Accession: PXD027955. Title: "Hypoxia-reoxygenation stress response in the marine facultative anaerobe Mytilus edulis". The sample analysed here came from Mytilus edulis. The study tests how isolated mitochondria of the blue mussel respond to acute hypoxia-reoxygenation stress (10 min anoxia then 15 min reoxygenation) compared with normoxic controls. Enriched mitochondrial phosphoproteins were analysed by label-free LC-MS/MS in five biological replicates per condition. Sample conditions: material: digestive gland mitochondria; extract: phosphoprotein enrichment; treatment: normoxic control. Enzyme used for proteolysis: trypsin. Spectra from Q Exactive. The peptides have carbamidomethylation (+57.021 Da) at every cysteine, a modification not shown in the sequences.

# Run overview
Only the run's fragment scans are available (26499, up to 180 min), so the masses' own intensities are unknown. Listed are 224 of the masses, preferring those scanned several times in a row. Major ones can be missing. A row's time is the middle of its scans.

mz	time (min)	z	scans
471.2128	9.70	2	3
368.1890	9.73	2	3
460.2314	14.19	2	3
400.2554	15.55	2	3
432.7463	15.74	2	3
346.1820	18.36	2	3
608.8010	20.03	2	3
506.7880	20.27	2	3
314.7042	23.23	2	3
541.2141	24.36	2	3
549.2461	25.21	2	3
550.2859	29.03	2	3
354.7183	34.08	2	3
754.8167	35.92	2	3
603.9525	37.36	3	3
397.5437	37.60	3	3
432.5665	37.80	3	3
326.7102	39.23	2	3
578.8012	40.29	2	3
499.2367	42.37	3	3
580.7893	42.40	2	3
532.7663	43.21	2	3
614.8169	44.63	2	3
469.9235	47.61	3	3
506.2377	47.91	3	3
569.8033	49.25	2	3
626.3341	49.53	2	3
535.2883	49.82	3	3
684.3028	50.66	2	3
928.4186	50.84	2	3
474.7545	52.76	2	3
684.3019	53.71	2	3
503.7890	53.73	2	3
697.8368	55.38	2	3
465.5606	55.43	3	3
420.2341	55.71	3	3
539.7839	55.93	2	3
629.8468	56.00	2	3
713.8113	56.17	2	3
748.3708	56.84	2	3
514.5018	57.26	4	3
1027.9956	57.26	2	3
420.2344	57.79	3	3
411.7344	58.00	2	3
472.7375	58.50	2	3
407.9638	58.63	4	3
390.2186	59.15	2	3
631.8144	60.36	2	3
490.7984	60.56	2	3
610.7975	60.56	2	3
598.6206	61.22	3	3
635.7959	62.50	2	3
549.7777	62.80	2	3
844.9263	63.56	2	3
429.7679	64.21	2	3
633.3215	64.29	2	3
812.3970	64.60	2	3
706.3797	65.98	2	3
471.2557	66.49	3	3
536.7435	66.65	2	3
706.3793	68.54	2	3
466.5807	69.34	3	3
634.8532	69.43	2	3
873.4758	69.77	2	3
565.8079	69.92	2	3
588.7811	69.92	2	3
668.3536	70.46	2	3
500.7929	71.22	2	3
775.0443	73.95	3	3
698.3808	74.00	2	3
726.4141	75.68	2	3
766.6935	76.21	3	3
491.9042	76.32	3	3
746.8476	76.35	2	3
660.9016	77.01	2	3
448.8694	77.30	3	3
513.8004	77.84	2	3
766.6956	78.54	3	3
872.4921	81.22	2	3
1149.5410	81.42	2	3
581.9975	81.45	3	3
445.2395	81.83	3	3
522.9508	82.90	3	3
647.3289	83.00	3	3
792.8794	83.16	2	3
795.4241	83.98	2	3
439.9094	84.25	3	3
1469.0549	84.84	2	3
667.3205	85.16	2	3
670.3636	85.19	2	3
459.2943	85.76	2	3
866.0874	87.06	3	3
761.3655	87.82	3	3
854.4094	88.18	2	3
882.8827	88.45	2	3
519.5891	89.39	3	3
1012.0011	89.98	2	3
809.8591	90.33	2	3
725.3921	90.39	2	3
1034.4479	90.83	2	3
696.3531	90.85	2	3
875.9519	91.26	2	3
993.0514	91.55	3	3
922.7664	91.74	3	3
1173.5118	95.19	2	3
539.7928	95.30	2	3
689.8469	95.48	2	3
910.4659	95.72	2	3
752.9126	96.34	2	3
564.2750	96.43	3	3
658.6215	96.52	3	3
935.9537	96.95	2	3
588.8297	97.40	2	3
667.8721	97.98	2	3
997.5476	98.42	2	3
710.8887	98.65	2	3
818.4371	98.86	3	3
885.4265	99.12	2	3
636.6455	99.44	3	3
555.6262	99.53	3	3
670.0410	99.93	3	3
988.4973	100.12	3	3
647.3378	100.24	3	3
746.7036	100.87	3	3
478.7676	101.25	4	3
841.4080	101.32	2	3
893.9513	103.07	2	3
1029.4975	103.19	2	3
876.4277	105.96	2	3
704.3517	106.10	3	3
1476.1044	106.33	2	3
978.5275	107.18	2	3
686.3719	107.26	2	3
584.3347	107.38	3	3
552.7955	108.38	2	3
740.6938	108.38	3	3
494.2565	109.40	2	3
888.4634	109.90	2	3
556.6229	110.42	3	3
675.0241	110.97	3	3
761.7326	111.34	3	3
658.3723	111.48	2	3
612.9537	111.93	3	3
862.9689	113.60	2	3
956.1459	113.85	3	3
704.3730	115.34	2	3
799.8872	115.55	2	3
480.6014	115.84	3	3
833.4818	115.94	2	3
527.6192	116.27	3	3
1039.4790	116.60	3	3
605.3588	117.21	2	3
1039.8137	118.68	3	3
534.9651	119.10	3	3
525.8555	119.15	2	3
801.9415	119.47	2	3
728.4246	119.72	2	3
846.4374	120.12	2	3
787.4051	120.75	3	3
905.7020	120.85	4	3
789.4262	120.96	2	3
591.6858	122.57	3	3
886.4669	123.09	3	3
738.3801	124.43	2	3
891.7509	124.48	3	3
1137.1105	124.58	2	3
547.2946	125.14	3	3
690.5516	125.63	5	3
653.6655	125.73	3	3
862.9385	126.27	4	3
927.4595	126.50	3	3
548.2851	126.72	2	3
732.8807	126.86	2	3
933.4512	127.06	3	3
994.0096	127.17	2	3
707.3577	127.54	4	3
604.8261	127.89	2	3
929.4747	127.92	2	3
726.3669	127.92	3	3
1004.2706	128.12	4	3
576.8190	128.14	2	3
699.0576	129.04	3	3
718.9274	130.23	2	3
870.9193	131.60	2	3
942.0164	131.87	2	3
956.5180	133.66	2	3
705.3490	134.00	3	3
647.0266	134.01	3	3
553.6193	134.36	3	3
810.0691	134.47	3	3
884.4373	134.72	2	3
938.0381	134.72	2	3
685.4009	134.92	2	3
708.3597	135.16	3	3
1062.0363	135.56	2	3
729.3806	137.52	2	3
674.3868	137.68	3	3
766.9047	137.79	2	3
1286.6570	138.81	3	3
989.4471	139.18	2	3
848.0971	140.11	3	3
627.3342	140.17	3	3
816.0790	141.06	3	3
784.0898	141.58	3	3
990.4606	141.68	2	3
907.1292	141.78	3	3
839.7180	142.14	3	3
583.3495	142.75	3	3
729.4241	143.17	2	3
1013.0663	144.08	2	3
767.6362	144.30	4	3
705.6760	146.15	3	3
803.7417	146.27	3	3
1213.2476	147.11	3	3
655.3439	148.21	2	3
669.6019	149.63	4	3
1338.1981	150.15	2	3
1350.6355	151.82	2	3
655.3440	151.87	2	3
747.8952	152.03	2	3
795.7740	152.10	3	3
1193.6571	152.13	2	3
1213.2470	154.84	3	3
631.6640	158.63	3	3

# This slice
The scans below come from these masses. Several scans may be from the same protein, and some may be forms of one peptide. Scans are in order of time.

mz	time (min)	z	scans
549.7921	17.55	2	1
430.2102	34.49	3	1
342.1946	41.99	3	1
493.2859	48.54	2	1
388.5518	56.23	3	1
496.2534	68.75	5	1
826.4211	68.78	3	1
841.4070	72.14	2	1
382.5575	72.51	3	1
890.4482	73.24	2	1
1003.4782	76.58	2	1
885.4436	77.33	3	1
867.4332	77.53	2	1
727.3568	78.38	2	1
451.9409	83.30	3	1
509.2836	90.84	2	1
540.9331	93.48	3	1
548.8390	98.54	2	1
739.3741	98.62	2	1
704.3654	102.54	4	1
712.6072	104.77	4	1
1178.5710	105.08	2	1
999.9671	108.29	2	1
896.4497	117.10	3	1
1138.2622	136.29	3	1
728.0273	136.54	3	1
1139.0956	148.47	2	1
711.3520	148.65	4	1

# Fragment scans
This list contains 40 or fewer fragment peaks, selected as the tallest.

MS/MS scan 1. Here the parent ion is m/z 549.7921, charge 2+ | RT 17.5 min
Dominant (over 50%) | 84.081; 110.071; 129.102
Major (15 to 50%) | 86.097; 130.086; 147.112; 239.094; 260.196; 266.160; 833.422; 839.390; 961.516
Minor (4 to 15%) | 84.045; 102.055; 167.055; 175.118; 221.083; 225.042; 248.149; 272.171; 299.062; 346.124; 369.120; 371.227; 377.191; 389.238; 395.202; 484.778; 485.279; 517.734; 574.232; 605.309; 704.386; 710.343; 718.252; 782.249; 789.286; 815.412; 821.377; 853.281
Peak annotations: 84.045 is E-H2O immonium | 84.081 is K-NH3 immonium | 86.097 is L/I immonium | 102.055 is E immonium | 110.071 is H immonium | 129.102 is y1-H2O | 130.086 is y1-NH3 | 147.112 is y1 | 248.149 is b2-H2O | 260.196 is y2 | 266.160 is b2 | 346.124 is internal TDE | 371.227 is y3-H2O | 377.191 is b3-H2O | 389.238 is y3 | 395.202 is b3 | 605.309 is y5 | 704.386 is y6 | 710.343 is b6 | 815.412 is y7-H2O | 821.377 is b7-H2O | 833.422 is y7 | 839.390 is b7 | 961.516 is y8
ID: HKEVTDELK
Confidence in the match: 99%
From: Spectrin beta chain (MEDL_33066, A0A8S3SLQ4)

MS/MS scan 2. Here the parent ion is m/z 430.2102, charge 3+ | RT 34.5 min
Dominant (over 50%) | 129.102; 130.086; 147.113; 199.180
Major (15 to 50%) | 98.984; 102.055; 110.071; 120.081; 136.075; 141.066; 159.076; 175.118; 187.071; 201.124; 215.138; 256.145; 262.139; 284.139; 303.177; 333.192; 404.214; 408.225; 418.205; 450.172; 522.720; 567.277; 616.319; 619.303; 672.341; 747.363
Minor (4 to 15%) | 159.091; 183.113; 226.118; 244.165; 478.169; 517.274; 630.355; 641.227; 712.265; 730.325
Peak annotations: 102.055 is E immonium | 110.071 is H immonium | 129.102 is y1-H2O | 130.086 is y1-NH3 | 136.075 is Y immonium | 147.113 is y1 | 199.180 is a2 | 262.139 is y2 | 284.139 is y5++ | 404.214 is y4 | 522.720 is y9-H2O++ | 567.277 is y5
ID: LIEDNHYAADK
Confidence in the match: 90%
From: Spectrin beta chain (MEDL_33066, A0A8S3SLQ4)

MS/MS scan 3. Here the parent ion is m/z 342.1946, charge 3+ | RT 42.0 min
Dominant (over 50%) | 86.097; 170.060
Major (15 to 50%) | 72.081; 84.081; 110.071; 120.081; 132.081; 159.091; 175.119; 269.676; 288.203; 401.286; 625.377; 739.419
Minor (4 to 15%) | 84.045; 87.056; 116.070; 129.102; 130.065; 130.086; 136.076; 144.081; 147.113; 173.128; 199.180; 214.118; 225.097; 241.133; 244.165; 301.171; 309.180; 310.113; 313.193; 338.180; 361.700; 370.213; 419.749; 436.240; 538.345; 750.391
Peak annotations: 72.081 is V immonium | 86.097 is L/I immonium | 87.056 is N immonium | 110.071 is H immonium | 159.091 is W immonium | 175.119 is y1 | 214.118 is internal VN | 225.097 is internal SH | 269.676 is y4++ | 288.203 is y2 | 313.193 is y5++ | 338.180 is internal SHL | 361.700 is y6-NH3++ | 370.213 is y6++ | 401.286 is y3 | 419.749 is y7++ | 538.345 is y4 | 625.377 is y5 | 739.419 is y6
ID: WVNSHLIR
Confidence in the match: 99%
From: Spectrin beta chain (MEDL_33066, A0A8S3SLQ4)

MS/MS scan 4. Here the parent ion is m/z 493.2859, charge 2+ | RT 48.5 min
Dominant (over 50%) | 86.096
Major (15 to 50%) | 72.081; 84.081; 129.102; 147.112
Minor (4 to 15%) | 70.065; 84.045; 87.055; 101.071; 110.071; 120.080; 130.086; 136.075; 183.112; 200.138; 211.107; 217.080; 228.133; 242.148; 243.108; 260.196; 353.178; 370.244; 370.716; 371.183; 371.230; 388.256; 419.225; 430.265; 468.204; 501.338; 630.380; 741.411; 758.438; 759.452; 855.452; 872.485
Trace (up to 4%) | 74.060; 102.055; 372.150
Peak annotations: 84.045 is E-H2O immonium | 84.081 is K-NH3 immonium | 86.096 is L/I immonium | 87.055 is N immonium | 101.071 is Q immonium | 102.055 is E immonium | 129.102 is y1-H2O | 130.086 is y1-NH3 | 147.112 is y1 | 200.138 is a2 | 211.107 is b2-NH3 | 228.133 is b2 | 242.148 is internal LQ | 243.108 is internal NQ | 260.196 is y2 | 370.244 is y3-H2O | 370.716 is y6-H2O++ | 371.230 is y3-NH3 | 372.150 is internal NQE | 388.256 is y3 | 468.204 is b4-NH3 | 501.338 is y4 | 630.380 is y5 | 741.411 is y6-NH3 | 758.438 is y6 | 855.452 is y7-NH3 | 872.485 is y7
ID: LNQELQLK
Confidence in the match: 99%
From: PIK3R1_2_3 (MEDL_24458, A0A8S3S046)

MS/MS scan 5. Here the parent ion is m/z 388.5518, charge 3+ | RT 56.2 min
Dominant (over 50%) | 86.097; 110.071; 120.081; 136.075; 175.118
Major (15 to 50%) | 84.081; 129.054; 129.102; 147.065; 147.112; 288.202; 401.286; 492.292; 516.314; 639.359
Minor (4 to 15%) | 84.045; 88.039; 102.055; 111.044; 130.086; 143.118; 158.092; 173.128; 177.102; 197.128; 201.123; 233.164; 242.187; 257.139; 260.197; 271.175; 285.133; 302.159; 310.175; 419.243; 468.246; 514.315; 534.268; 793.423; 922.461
Peak annotations: 84.045 is E-H2O immonium | 84.081 is K-NH3 immonium | 86.097 is L/I immonium | 88.039 is D immonium | 102.055 is E immonium | 136.075 is Y immonium | 158.092 is y1-NH3 | 175.118 is y1 | 242.187 is b2 | 271.175 is y2-NH3 | 288.202 is y2 | 401.286 is y3 | 468.246 is b4-NH3 | 516.314 is y4 | 793.423 is y6 | 922.461 is y7
ID: LKENYDLLR
Confidence in the match: 98%
From: PIK3R1_2_3 (MEDL_24458, A0A8S3S046)

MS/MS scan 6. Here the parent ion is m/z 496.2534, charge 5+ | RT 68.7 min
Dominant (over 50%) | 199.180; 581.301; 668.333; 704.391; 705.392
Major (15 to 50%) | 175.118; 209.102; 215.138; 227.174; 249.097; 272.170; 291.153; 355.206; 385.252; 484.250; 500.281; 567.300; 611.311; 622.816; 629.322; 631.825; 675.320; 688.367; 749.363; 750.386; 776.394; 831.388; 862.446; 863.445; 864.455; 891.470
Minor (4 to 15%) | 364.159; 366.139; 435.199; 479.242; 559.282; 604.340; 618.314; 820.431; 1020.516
Peak annotations: 199.180 is a2 | 227.174 is b2 | 291.153 is y5++ | 355.206 is y3 | 364.159 is internal PEH | 435.199 is internal PEHA | 484.250 is y4 | 581.301 is y5 | 668.333 is y6 | 831.388 is y7 | 862.446 is b7 | 863.445 is b7 iso1 | 864.455 is b7 iso2
ID: LLNQHQQLKDEIDAYSPEHAK
Confidence in the match: 90%
From: Spectrin beta chain (MEDL_33066, A0A8S3SLQ4)

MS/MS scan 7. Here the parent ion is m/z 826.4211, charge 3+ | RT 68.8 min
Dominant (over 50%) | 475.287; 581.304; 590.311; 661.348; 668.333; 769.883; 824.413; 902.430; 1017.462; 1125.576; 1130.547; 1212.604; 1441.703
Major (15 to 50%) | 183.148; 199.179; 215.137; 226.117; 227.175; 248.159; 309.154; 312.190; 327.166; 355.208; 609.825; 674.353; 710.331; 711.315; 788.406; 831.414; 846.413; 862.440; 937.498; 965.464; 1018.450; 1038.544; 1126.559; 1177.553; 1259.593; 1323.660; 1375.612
Same neutral mass as scan 6, at another charge and at about the same time. The peaks in common include that scan's b2, b7, y3, y5 and y6.
Peak annotations: 199.179 is a2 | 227.175 is b2 | 355.208 is y3 | 581.304 is y5 | 609.825 is b10++ | 668.333 is y6 | 674.353 is b11++ | 788.406 is b13++ | 862.440 is b7 | 902.430 is y8 | 1017.462 is y9 | 1130.547 is y10 | 1259.593 is y11
ID: LLNQHQQLKDEIDAYSPEHAK
Confidence in the match: 99%
From: Spectrin beta chain (MEDL_33066, A0A8S3SLQ4)

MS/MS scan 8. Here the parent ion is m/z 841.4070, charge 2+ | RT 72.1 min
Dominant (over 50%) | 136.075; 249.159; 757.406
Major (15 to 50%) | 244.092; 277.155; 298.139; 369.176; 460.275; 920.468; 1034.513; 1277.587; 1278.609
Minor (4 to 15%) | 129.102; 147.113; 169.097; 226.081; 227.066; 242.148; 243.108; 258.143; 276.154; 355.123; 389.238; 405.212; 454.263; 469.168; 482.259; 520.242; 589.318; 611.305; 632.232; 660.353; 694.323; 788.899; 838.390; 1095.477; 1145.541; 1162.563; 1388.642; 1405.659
Peak annotations: 129.102 is y1-H2O | 136.075 is Y immonium | 147.113 is y1 | 169.097 is internal PA | 242.148 is internal LQ | 243.108 is internal QN | 244.092 is internal QD | 249.159 is a2 | 258.143 is y2-H2O | 276.154 is y2 | 277.155 is b2 | 298.139 is internal PAE | 369.176 is internal PAEA | 389.238 is y3 | 405.212 is b3 | 460.275 is y4 | 482.259 is internal PAEAI | 520.242 is b4 | 589.318 is y5 | 611.305 is internal PAEAIE | 660.353 is y6 | 694.323 is y12-H2O++ | 757.406 is y7 | 920.468 is y8 | 1034.513 is y9 | 1145.541 is y10-NH3 | 1162.563 is y10 | 1277.587 is y11 | 1388.642 is b12-H2O | 1405.659 is y12
ID: YLQDQNYPAEAIEK
Confidence in the match: 99%
From: PIK3R1_2_3 (MEDL_24458, A0A8S3S046)

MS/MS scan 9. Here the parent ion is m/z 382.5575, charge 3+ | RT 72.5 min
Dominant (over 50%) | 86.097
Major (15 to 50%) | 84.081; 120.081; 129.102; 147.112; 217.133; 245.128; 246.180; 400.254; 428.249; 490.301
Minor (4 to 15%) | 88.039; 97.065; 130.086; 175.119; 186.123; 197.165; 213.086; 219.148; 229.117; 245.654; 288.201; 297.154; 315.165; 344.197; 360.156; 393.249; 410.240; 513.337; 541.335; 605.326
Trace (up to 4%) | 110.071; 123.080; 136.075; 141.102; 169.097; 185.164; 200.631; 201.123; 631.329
Peak annotations: 84.081 is K-NH3 immonium | 86.097 is L/I immonium | 88.039 is D immonium | 120.081 is F immonium | 129.102 is y1-H2O | 130.086 is y1-NH3 | 147.112 is y1 | 169.097 is b2-NH3 | 186.123 is b2 | 201.123 is internal ID-CO | 213.086 is internal DP | 217.133 is internal PF-CO | 229.117 is internal ID | 245.128 is internal PF | 245.654 is y4++ | 246.180 is y2 | 297.154 is b3-H2O | 315.165 is b3 | 344.197 is internal PFV | 360.156 is internal DPF | 393.249 is y3 | 400.254 is a4 | 410.240 is b4-H2O | 428.249 is b4 | 490.301 is y4 | 513.337 is a5 | 541.335 is b5 | 605.326 is y5
ID: KGEIIDPFVK
Confidence in the match: 99%
From: Phosphoinositide phospholipase C (MEDL_26994, A0A8S3RXM7)

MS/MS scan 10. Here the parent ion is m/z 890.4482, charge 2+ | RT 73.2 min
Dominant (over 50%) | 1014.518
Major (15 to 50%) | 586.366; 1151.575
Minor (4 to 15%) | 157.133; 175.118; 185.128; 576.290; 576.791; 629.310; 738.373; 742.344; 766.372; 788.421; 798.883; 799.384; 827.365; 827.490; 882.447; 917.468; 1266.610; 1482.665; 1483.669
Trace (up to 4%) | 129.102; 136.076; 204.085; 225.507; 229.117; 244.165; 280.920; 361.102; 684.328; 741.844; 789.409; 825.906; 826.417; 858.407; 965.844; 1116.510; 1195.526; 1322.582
Peak annotations: 157.133 is a2 | 175.118 is y1 | 185.128 is b2 | 229.117 is internal ID | 576.290 is y10++ | 576.791 is y10++ iso1 | 586.366 is y5 | 629.310 is b6 | 684.328 is y12++ | 738.373 is a7 | 741.844 is y13++ | 742.344 is y13++ iso1 | 766.372 is b7 | 788.421 is y7 | 917.468 is y8 | 1014.518 is y9 | 1151.575 is y10 | 1266.610 is y11 | 1322.582 is b12 | 1482.665 is y13
ID: ALIDTDHPESDQIAVR
Confidence in the match: 99%
From: Spectrin beta chain (MEDL_33066, A0A8S3SLQ4)

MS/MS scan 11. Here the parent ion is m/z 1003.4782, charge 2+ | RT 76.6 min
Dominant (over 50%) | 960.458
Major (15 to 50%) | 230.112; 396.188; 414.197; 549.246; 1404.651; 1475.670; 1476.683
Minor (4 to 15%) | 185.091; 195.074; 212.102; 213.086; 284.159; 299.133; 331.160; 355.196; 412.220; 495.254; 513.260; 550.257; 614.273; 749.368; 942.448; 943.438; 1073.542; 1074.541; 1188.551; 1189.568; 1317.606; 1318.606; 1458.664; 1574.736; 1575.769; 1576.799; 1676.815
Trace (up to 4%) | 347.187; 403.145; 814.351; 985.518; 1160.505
Peak annotations: 212.102 is b2-H2O | 213.086 is b2-NH3 | 230.112 is b2 | 299.133 is internal PNS | 331.160 is b3 | 347.187 is y3 | 403.145 is internal ASED | 414.197 is b4-H2O | 513.260 is b5-H2O | 549.246 is y5 | 614.273 is internal PNSLSD | 749.368 is y7 | 942.448 is y9-H2O | 943.438 is y9-NH3 | 960.458 is y9 | 1073.542 is y10 | 1074.541 is y10 iso1 | 1188.551 is y11 | 1317.606 is y12 | 1404.651 is y13 | 1458.664 is y14-NH3 | 1475.670 is y14 | 1476.683 is y14 iso1 | 1574.736 is y15
ID: TQTTVASEDIPNSLSDAEK
Confidence in the match: 99%
From: Spectrin beta chain (MEDL_33066, A0A8S3SLQ4)

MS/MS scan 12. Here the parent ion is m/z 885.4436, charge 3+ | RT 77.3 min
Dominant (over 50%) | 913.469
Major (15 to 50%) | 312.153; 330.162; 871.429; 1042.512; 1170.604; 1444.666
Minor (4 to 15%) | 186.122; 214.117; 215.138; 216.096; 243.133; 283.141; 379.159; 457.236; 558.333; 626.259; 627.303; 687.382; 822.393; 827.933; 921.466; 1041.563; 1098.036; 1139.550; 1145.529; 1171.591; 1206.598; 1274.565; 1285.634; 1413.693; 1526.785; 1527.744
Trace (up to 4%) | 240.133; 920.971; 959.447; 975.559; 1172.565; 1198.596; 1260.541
Peak annotations: 215.138 is a2 | 243.133 is b2 | 312.153 is b3-H2O | 330.162 is b3 | 457.236 is y8++ | 558.333 is y5 | 827.933 is y14++ | 871.429 is b15++ | 913.469 is y8 | 920.971 is y16++ | 1041.563 is y9 | 1042.512 is y18++ | 1098.036 is y19-NH3++ | 1139.550 is b20-H2O++ | 1170.604 is y10 | 1206.598 is y21++ | 1285.634 is y11 | 1413.693 is y12 | 1526.785 is y13
ID: LESLQNEADKLQDEKPEEAQAIR
Confidence in the match: 99%
From: Spectrin beta chain (MEDL_33066, A0A8S3SLQ4)

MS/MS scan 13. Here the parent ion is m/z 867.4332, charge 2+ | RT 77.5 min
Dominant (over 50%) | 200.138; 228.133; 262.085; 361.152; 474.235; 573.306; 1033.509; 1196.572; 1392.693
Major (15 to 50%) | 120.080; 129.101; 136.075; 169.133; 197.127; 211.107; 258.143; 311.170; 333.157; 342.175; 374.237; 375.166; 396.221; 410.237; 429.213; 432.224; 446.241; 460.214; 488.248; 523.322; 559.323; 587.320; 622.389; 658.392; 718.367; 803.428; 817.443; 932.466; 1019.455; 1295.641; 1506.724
Peak annotations: 129.101 is y1-H2O | 136.075 is Y immonium | 169.133 is internal PV-CO | 197.127 is internal PV | 200.138 is a2 | 211.107 is b2-NH3 | 228.133 is b2 | 258.143 is y2-NH3 | 311.170 is internal NPV | 342.175 is b3 | 374.237 is y3 | 474.235 is internal NPVY | 718.367 is y6 | 817.443 is y7 | 932.466 is y8 | 1033.509 is y9 | 1196.572 is y10 | 1295.641 is y11 | 1392.693 is y12 | 1506.724 is y13
ID: NINPVYTDVSQEVQK
Confidence in the match: 90%
From: PIK3R1_2_3 (MEDL_24458, A0A8S3S046)

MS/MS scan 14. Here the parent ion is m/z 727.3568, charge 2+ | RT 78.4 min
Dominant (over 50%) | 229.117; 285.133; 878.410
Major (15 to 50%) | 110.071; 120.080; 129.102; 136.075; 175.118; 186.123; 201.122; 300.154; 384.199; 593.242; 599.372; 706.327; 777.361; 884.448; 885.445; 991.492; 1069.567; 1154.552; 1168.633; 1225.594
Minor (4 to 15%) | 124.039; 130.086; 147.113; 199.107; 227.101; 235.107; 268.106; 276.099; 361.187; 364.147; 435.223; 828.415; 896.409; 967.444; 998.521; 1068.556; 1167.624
Peak annotations: 136.075 is Y immonium | 175.118 is y1 | 201.122 is a2 | 229.117 is b2 | 235.107 is internal AY | 300.154 is b3 | 364.147 is internal EAY | 593.242 is y5 | 706.327 is y6 | 777.361 is y7 | 878.410 is y8 | 991.492 is y9 | 1154.552 is y10 | 1225.594 is y11
ID: VEAYITALSNGCR
Confidence in the match: 99%
From: Phosphoinositide phospholipase C (MEDL_26994, A0A8S3RXM7)

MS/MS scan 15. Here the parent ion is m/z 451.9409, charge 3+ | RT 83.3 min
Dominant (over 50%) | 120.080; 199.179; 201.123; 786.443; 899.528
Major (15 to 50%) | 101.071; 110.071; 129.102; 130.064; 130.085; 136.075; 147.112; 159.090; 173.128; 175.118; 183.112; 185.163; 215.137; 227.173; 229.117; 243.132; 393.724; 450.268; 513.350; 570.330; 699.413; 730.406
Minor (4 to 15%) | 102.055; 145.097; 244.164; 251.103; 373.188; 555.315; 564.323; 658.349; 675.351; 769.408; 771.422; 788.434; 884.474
Peak annotations: 102.055 is E immonium | 129.102 is y1-H2O | 130.085 is y1-NH3 | 147.112 is y1 | 173.128 is internal LS-CO | 183.112 is internal LS-H2O | 199.179 is a2 | 201.123 is internal LS | 215.137 is internal LE-CO | 227.173 is b2 | 229.117 is internal EV | 243.132 is internal LE | 244.164 is y2 | 393.724 is y7++ | 450.268 is y8++ | 513.350 is y4 | 555.315 is y10-H2O++ | 564.323 is y10++ | 699.413 is y6 | 786.443 is y7 | 899.528 is y8
ID: LLEVLSGERLPK
Confidence in the match: 99%
From: Spectrin beta chain (MEDL_33066, A0A8S3SLQ4)

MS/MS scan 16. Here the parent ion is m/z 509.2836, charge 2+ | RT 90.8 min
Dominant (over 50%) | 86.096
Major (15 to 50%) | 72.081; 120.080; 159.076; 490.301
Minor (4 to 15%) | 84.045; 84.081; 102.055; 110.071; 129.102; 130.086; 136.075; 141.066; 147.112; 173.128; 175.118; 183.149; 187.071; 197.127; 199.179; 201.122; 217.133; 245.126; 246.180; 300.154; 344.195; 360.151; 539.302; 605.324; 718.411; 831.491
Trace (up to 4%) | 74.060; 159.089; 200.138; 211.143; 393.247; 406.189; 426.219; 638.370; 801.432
Relative to scan 9, the neutral mass is about 128.10 Da lighter. The peaks in common include that scan's y1, y2, y3, y4 and y5. Shifted by that mass: scan 9's b3 to 187.071 (b2 here), b4 to 300.154 (b3 here).
Peak annotations: 72.081 is V immonium | 84.045 is E-H2O immonium | 84.081 is K-NH3 immonium | 86.096 is L/I immonium | 102.055 is E immonium | 120.080 is F immonium | 129.102 is y1-H2O | 130.086 is y1-NH3 | 147.112 is y1 | 159.076 is a2 | 187.071 is b2 | 217.133 is internal PF-CO | 245.126 is internal PF | 246.180 is y2 | 300.154 is b3 | 344.195 is internal PFV | 360.151 is internal DPF | 393.247 is y3 | 490.301 is y4 | 605.324 is y5 | 718.411 is y6 | 831.491 is y7
ID: GEIIDPFVK
Confidence in the match: 99%
From: Phosphoinositide phospholipase C (MEDL_26994, A0A8S3RXM7)

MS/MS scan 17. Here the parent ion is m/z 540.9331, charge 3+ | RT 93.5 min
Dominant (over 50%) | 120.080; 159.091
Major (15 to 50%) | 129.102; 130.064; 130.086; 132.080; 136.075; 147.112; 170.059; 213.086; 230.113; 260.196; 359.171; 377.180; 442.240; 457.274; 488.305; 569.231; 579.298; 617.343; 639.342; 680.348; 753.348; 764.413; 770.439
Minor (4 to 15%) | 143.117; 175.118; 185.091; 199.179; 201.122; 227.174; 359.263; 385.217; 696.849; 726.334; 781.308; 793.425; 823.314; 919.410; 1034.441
Peak annotations: 120.080 is F immonium | 129.102 is y1-H2O | 130.086 is y1-NH3 | 147.112 is y1 | 260.196 is y2 | 359.263 is y3 | 488.305 is y4 | 617.343 is y5 | 639.342 is y10++ | 696.849 is y11++ | 764.413 is y6
ID: NNDERLDFEEVLK
Confidence in the match: 99%
From: Phosphoinositide phospholipase C (MEDL_26994, A0A8S3RXM7)
Probable second peptide in the scan: QTFWPDWDECITHGHTK, charge 4, m/z 540.24; its peaks: 230.113 is b2 | 377.180 is b3 | 385.217 is y3 | 442.240 is y4 | 579.298 is y5 | 680.348 is y6 | 793.425 is y7

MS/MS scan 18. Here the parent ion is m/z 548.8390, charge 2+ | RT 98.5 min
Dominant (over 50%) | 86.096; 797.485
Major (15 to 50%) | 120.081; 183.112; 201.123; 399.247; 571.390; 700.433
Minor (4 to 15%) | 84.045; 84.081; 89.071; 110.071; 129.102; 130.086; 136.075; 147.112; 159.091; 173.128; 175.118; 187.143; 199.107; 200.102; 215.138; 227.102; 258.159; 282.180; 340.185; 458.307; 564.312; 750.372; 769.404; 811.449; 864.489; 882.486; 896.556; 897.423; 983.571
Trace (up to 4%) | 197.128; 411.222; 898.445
Peak annotations: 84.045 is E-H2O immonium | 86.096 is L/I immonium | 173.128 is a2 | 175.118 is y1 | 183.112 is b2-H2O | 197.128 is internal VP | 199.107 is internal PE-CO | 201.123 is b2 | 227.102 is internal PE | 282.180 is b3-H2O | 340.185 is internal PEL | 399.247 is y7++ | 411.222 is internal PELA | 458.307 is y4 | 571.390 is y5 | 700.433 is y6 | 797.485 is y7 | 896.556 is y8
ID: ISVPELALVR
Confidence in the match: 99%
From: Phosphoinositide phospholipase C (MEDL_26994, A0A8S3RXM7)

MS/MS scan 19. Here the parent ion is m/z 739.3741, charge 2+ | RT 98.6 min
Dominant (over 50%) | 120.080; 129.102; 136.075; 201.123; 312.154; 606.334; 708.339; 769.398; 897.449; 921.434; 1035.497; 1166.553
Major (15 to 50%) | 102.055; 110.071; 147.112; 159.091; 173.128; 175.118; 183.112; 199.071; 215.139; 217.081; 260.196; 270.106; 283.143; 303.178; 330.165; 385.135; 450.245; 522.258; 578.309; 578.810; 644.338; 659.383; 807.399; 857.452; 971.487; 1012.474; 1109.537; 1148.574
Peak annotations: 102.055 is E immonium | 129.102 is y1-H2O | 147.112 is y1 | 159.091 is W immonium | 173.128 is a2 | 183.112 is b2-H2O | 201.123 is b2 | 260.196 is y2 | 312.154 is b3-H2O | 330.165 is b3 | 522.258 is y4 | 644.338 is y5-CH4SO | 708.339 is y5 | 807.399 is y6 | 857.452 is y7-CH4SO | 971.487 is y8-CH4SO | 1035.497 is y8 | 1148.574 is y9
ID: ISEINNVWM(ox)DLK
Confidence in the match: 99%
From: Spectrin beta chain (MEDL_33066, A0A8S3SLQ4)
Probable second peptide in the scan: FYGPDGAYGVFAGR, charge 2, m/z 738.85; its peaks: 175.118 is y1 | 303.178 is y3 | 450.245 is y4 | 606.334 is y6 | 769.398 is y7 | 897.449 is y9 | 1109.537 is y11 | 1166.553 is y12

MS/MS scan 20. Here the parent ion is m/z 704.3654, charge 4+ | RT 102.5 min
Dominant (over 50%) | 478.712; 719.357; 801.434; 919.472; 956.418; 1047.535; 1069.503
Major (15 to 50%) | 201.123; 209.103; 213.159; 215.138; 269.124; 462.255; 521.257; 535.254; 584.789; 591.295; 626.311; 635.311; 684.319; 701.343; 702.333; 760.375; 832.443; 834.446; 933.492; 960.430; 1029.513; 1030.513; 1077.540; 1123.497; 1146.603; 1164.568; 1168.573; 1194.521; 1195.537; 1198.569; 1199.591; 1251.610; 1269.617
Peak annotations: 201.123 is internal VT | 209.103 is internal HA | 213.159 is internal LV | 215.138 is internal TL | 462.255 is y4 | 478.712 is b8++ | 535.254 is b9++ | 584.789 is b10++ | 591.295 is y5 | 626.311 is b11-H2O++ | 635.311 is b11++ | 701.343 is y6-H2O | 702.333 is y6-NH3 | 719.357 is y6 | 832.443 is y7 | 919.472 is y8 | 956.418 is b8 | 1029.513 is y9-H2O | 1030.513 is y9-NH3 | 1047.535 is y9 | 1069.503 is b9 | 1146.603 is y10 | 1168.573 is b10 | 1251.610 is b11-H2O | 1269.617 is b11
ID: KHANFENDLVTLGTQVQSIQEESVK
Confidence in the match: 90%
From: Spectrin beta chain (MEDL_33066, A0A8S3SLQ4)

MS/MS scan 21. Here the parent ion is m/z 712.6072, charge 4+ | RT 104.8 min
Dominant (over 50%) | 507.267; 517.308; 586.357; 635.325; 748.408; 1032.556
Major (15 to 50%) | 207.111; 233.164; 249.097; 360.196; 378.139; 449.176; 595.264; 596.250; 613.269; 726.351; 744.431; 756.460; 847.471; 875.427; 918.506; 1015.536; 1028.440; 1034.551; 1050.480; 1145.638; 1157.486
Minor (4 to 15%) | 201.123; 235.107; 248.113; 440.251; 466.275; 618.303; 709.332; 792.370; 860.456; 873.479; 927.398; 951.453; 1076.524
Peak annotations: 248.113 is b2-H2O | 249.097 is b2-NH3 | 360.196 is y3 | 378.139 is b3-NH3 | 449.176 is b4-NH3 | 507.267 is y4 | 595.264 is b5-H2O | 596.250 is b5-NH3 | 613.269 is b5 | 618.303 is y5-NH3 | 635.325 is y5 | 709.332 is b6-NH3 | 726.351 is b6 | 748.408 is y6 | 847.471 is y7 | 918.506 is y8 | 951.453 is y17-NH3++ | 1015.536 is y9-NH3 | 1032.556 is y9 | 1145.638 is y10
ID: QHEAFITTTDANDEKINAVLQFANR isolated at M+1
Confidence in the match: 85%
Also possible: QHEAFITTTDAN(deam)DEKINAVLQFANR, 5%
From: Spectrin beta chain (MEDL_33066, A0A8S3SLQ4)

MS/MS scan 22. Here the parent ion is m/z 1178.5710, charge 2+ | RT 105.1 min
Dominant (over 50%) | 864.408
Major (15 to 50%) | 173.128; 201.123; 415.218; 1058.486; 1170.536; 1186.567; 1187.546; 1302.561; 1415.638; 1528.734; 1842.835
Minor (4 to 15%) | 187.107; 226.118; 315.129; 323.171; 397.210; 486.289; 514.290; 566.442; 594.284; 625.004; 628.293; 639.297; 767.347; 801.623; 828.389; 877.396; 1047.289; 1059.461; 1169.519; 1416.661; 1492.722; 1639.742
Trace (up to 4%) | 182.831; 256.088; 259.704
Peak annotations: 173.128 is a2 | 201.123 is b2 | 226.118 is internal PQ | 315.129 is internal GQE | 397.210 is b4-H2O | 415.218 is b4 | 486.289 is a5 | 514.290 is b5 | 639.297 is y5 | 767.347 is y6 | 864.408 is y7 | 1058.486 is y9 | 1169.519 is y10-H2O | 1187.546 is y10 | 1302.561 is y11 | 1415.638 is y12 | 1492.722 is b14 | 1528.734 is y13 | 1639.742 is y14-H2O | 1842.835 is y16
ID: TVVDVGQELIDEGHPQSEEFK
Confidence in the match: 99%
From: Spectrin beta chain (MEDL_33066, A0A8S3SLQ4)

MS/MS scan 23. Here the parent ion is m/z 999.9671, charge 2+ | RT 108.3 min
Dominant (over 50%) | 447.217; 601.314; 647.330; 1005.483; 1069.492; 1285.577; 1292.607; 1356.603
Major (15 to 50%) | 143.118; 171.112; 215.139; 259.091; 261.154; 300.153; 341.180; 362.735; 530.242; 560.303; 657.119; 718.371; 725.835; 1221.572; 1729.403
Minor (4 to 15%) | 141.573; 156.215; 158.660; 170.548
Peak annotations: 143.118 is a2 | 171.112 is b2 | 215.139 is internal TL | 259.091 is internal EE | 261.154 is y2 | 300.153 is b3 | 447.217 is y4 | 530.242 is b5 | 560.303 is y5 | 647.330 is y6 | 718.371 is y7 | 1069.492 is y10 | 1221.572 is y12-CH4SO | 1285.577 is y12 | 1292.607 is y13-CH4SO | 1356.603 is y13
ID: GIEETLATDGM(ox)FASIGENK
Confidence in the match: 99%
From: Phosphoinositide phospholipase C (MEDL_26994, A0A8S3RXM7)

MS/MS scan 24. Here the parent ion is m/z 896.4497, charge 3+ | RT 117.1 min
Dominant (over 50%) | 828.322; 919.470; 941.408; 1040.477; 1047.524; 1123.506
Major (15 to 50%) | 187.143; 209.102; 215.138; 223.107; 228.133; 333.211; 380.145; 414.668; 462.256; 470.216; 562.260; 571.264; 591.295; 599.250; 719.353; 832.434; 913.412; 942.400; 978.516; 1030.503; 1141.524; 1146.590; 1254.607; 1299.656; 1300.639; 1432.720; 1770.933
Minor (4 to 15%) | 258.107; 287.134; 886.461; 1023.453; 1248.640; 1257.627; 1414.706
Peak annotations: 187.143 is internal TL-CO | 209.102 is b2 | 215.138 is internal TL | 228.133 is internal QV | 258.107 is internal QE | 287.134 is internal GTQ | 333.211 is y3 | 414.668 is b7++ | 462.256 is y4 | 470.216 is b4 | 562.260 is b10-H2O++ | 571.264 is b10++ | 591.295 is y5 | 599.250 is b5 | 719.353 is y6 | 828.322 is b7 | 832.434 is y7 | 913.412 is a8 | 919.470 is y8 | 941.408 is b8 | 978.516 is y18-H2O++ | 1023.453 is b9-NH3 | 1030.503 is y9-NH3 | 1040.477 is b9 | 1047.524 is y9 | 1123.506 is b10-H2O | 1141.524 is b10 | 1146.590 is y10 | 1254.607 is b11 | 1257.627 is y11-NH3 | 1414.706 is y13-H2O | 1432.720 is y13
ID: HANFENDLVTLGTQVQSIQEESVK isolated at M+1
Confidence in the match: 99%
From: Spectrin beta chain (MEDL_33066, A0A8S3SLQ4)

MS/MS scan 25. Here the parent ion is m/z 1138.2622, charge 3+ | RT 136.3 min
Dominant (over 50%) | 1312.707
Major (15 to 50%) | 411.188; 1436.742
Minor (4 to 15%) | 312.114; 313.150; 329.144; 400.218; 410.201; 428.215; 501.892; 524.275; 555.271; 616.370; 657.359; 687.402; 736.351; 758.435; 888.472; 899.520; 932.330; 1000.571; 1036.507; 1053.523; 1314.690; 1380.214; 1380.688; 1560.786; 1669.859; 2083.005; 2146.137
Peak annotations: 312.114 is b3-NH3 | 313.150 is internal PNT | 329.144 is b3 | 400.218 is a4 | 410.201 is b4-H2O | 411.188 is b4-NH3 | 428.215 is b4 | 524.275 is b5-NH3 | 616.370 is y5 | 687.402 is y6 | 758.435 is y7 | 1000.571 is y9 | 1312.707 is y12 | 1669.859 is y15 | 2083.005 is b18-NH3
ID: QAEVLLNQQENFLSKEEVPNTLEAAENLIK isolated at M+1
Confidence in the match: 65%
Also possible: QAEVLLN(deam)QQENFLSKEEVPNTLEAAENLIK, 10%; QAEVLLNQQEN(deam)FLSKEEVPNTLEAAENLIK, 10%
From: Spectrin beta chain (MEDL_33066, A0A8S3SLQ4)

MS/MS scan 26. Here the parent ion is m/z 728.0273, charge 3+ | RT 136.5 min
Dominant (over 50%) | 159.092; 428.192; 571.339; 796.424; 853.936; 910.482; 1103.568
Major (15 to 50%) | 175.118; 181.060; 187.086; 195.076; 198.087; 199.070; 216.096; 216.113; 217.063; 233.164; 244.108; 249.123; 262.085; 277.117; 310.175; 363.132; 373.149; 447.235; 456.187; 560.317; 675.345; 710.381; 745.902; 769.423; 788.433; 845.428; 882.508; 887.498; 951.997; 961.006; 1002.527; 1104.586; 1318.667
Peak annotations: 175.118 is y1 | 198.087 is b2-CH4SO | 216.096 is internal NT | 262.085 is b2 | 363.132 is b3 | 571.339 is y10++ | 710.381 is y12++ | 745.902 is y13++ | 769.423 is y7-NH3 | 796.424 is y14++ | 845.428 is y15-NH3++ | 853.936 is y15++ | 882.508 is y8-NH3 | 910.482 is y16++ | 951.997 is y17-H2O++ | 961.006 is y17++
ID: M(ox)NTLDTAYDELIALAAERR
Confidence in the match: 90%
From: Spectrin beta chain (MEDL_33066, A0A8S3SLQ4)
Probable second peptide in the scan: ETGWEFISQTDVLDLHYK, charge 3, m/z 727.69; its peaks: 310.175 is y2 | 447.235 is y3 | 560.317 is y4 | 675.345 is y5 | 788.433 is y6 | 887.498 is y7 | 1002.527 is y8 | 1103.568 is y9 | 1318.667 is y11

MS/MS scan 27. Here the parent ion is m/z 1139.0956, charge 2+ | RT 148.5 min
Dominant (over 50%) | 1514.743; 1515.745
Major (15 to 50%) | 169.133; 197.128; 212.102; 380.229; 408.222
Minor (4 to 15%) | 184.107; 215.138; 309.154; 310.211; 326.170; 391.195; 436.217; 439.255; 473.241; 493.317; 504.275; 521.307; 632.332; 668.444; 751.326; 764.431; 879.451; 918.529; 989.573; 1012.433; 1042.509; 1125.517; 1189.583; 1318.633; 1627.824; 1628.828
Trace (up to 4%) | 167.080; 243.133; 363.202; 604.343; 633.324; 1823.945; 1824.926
Peak annotations: 215.138 is a2 | 243.133 is b2 | 309.154 is internal PNP | 310.211 is internal PVI | 326.170 is internal PVE | 408.222 is internal PNPV | 436.217 is b4-H2O | 439.255 is internal IPVE | 473.241 is internal PVEF | 521.307 is internal PNPVI | 632.332 is b6-H2O | 633.324 is b6-NH3 | 751.326 is internal PVEFYD | 764.431 is y7 | 879.451 is y8 | 1042.509 is y9 | 1189.583 is y10 | 1318.633 is y11 | 1514.743 is y13 | 1515.745 is y13 iso1 | 1823.945 is y16
ID: ELPNPVIPVEFYDNFITAAK
Confidence in the match: 90%
From: PIK3R1_2_3 (MEDL_24458, A0A8S3S046)

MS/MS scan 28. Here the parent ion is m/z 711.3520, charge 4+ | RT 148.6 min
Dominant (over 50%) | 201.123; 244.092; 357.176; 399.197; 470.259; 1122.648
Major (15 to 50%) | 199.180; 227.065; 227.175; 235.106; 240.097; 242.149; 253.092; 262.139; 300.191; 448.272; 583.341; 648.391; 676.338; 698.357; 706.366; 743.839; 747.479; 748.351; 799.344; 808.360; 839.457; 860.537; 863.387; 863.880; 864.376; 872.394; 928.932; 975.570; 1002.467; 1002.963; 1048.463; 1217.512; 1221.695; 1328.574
Peak annotations: 199.180 is internal LL-CO | 227.065 is b2-NH3 | 227.175 is internal LL | 242.149 is internal QL | 244.092 is b2 | 253.092 is internal HD | 262.139 is y2 | 357.176 is b3 | 399.197 is y3 | 470.259 is b4 | 583.341 is b5 | 698.357 is y5 | 743.839 is y11++ | 808.360 is y12++ | 839.457 is b7 | 863.387 is y13-H2O++ | 863.880 is y13-NH3++ | 864.376 is y13-NH3++ iso1 | 872.394 is y13++ | 928.932 is y14++ | 1002.467 is y15++ | 1002.963 is y15++ iso1
ID: DQLLLQQFLQECDELRDWLHDK
Confidence in the match: 99%
From: Spectrin beta chain (MEDL_33066, A0A8S3SLQ4)

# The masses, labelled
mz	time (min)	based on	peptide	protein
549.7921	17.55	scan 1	HKEVTDELK	Spectrin beta chain (A0A8S3SLQ4)
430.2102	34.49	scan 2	LIEDNHYAADK	Spectrin beta chain (A0A8S3SLQ4)
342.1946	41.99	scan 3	WVNSHLIR	Spectrin beta chain (A0A8S3SLQ4)
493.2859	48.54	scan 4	LNQELQLK	PIK3R1_2_3 (A0A8S3S046)
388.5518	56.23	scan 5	LKENYDLLR	PIK3R1_2_3 (A0A8S3S046)
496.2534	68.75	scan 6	LLNQHQQLKDEIDAYSPEHAK	Spectrin beta chain (A0A8S3SLQ4)
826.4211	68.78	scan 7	LLNQHQQLKDEIDAYSPEHAK	Spectrin beta chain (A0A8S3SLQ4)
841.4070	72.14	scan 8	YLQDQNYPAEAIEK	PIK3R1_2_3 (A0A8S3S046)
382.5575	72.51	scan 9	KGEIIDPFVK	Phosphoinositide phospholipase C (A0A8S3RXM7)
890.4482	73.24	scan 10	ALIDTDHPESDQIAVR	Spectrin beta chain (A0A8S3SLQ4)
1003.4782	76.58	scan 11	TQTTVASEDIPNSLSDAEK	Spectrin beta chain (A0A8S3SLQ4)
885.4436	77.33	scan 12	LESLQNEADKLQDEKPEEAQAIR	Spectrin beta chain (A0A8S3SLQ4)
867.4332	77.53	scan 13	NINPVYTDVSQEVQK	PIK3R1_2_3 (A0A8S3S046)
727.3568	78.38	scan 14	VEAYITALSNGCR	Phosphoinositide phospholipase C (A0A8S3RXM7)
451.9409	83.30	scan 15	LLEVLSGERLPK	Spectrin beta chain (A0A8S3SLQ4)
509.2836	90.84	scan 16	GEIIDPFVK	Phosphoinositide phospholipase C (A0A8S3RXM7)
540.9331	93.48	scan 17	NNDERLDFEEVLK	Phosphoinositide phospholipase C (A0A8S3RXM7)
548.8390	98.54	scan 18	ISVPELALVR	Phosphoinositide phospholipase C (A0A8S3RXM7)
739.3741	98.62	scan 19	ISEINNVWM(ox)DLK	Spectrin beta chain (A0A8S3SLQ4)
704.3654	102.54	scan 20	KHANFENDLVTLGTQVQSIQEESVK	Spectrin beta chain (A0A8S3SLQ4)
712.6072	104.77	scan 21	QHEAFITTTDANDEKINAVLQFANR isolated at M+1	Spectrin beta chain (A0A8S3SLQ4)
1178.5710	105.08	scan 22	TVVDVGQELIDEGHPQSEEFK	Spectrin beta chain (A0A8S3SLQ4)
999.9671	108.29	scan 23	GIEETLATDGM(ox)FASIGENK	Phosphoinositide phospholipase C (A0A8S3RXM7)
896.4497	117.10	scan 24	HANFENDLVTLGTQVQSIQEESVK isolated at M+1	Spectrin beta chain (A0A8S3SLQ4)
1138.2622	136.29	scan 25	QAEVLLNQQENFLSKEEVPNTLEAAENLIK isolated at M+1 (uncertain)	Spectrin beta chain (A0A8S3SLQ4)
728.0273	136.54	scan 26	M(ox)NTLDTAYDELIALAAERR	Spectrin beta chain (A0A8S3SLQ4)
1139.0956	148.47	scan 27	ELPNPVIPVEFYDNFITAAK	PIK3R1_2_3 (A0A8S3S046)
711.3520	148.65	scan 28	DQLLLQQFLQECDELRDWLHDK	Spectrin beta chain (A0A8S3SLQ4)

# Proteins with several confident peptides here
- Scans 1, 2, 3, 6, 7, 10, 11, 12, 15, 19, 20, 21, 22, 24, 25, 26 and 28: 16 peptides of Spectrin beta chain (MEDL_33066, A0A8S3SLQ4). These scans cover residues 57-64, 85-96, 565-583, 738-746, 922-944, 947-958, 991-1030, 1090-1155, 1183-1204, 1454-1474, 1567-1582 and 1755-1779 of its 2323 residues.
- Scans 4, 5, 8, 13 and 27: 5 peptides of PIK3R1_2_3 (MEDL_24458, A0A8S3S046). These scans cover residues 2142-2161, 2385-2399, 2424-2431, 2467-2475 and 2526-2539 of its 2672 residues.
- Scans 9, 14, 16, 17, 18 and 23: 6 peptides of Phosphoinositide phospholipase C (MEDL_26994, A0A8S3RXM7). These scans cover residues 6-18, 180-192, 354-372, 492-501 and 536-545 of its 601 residues.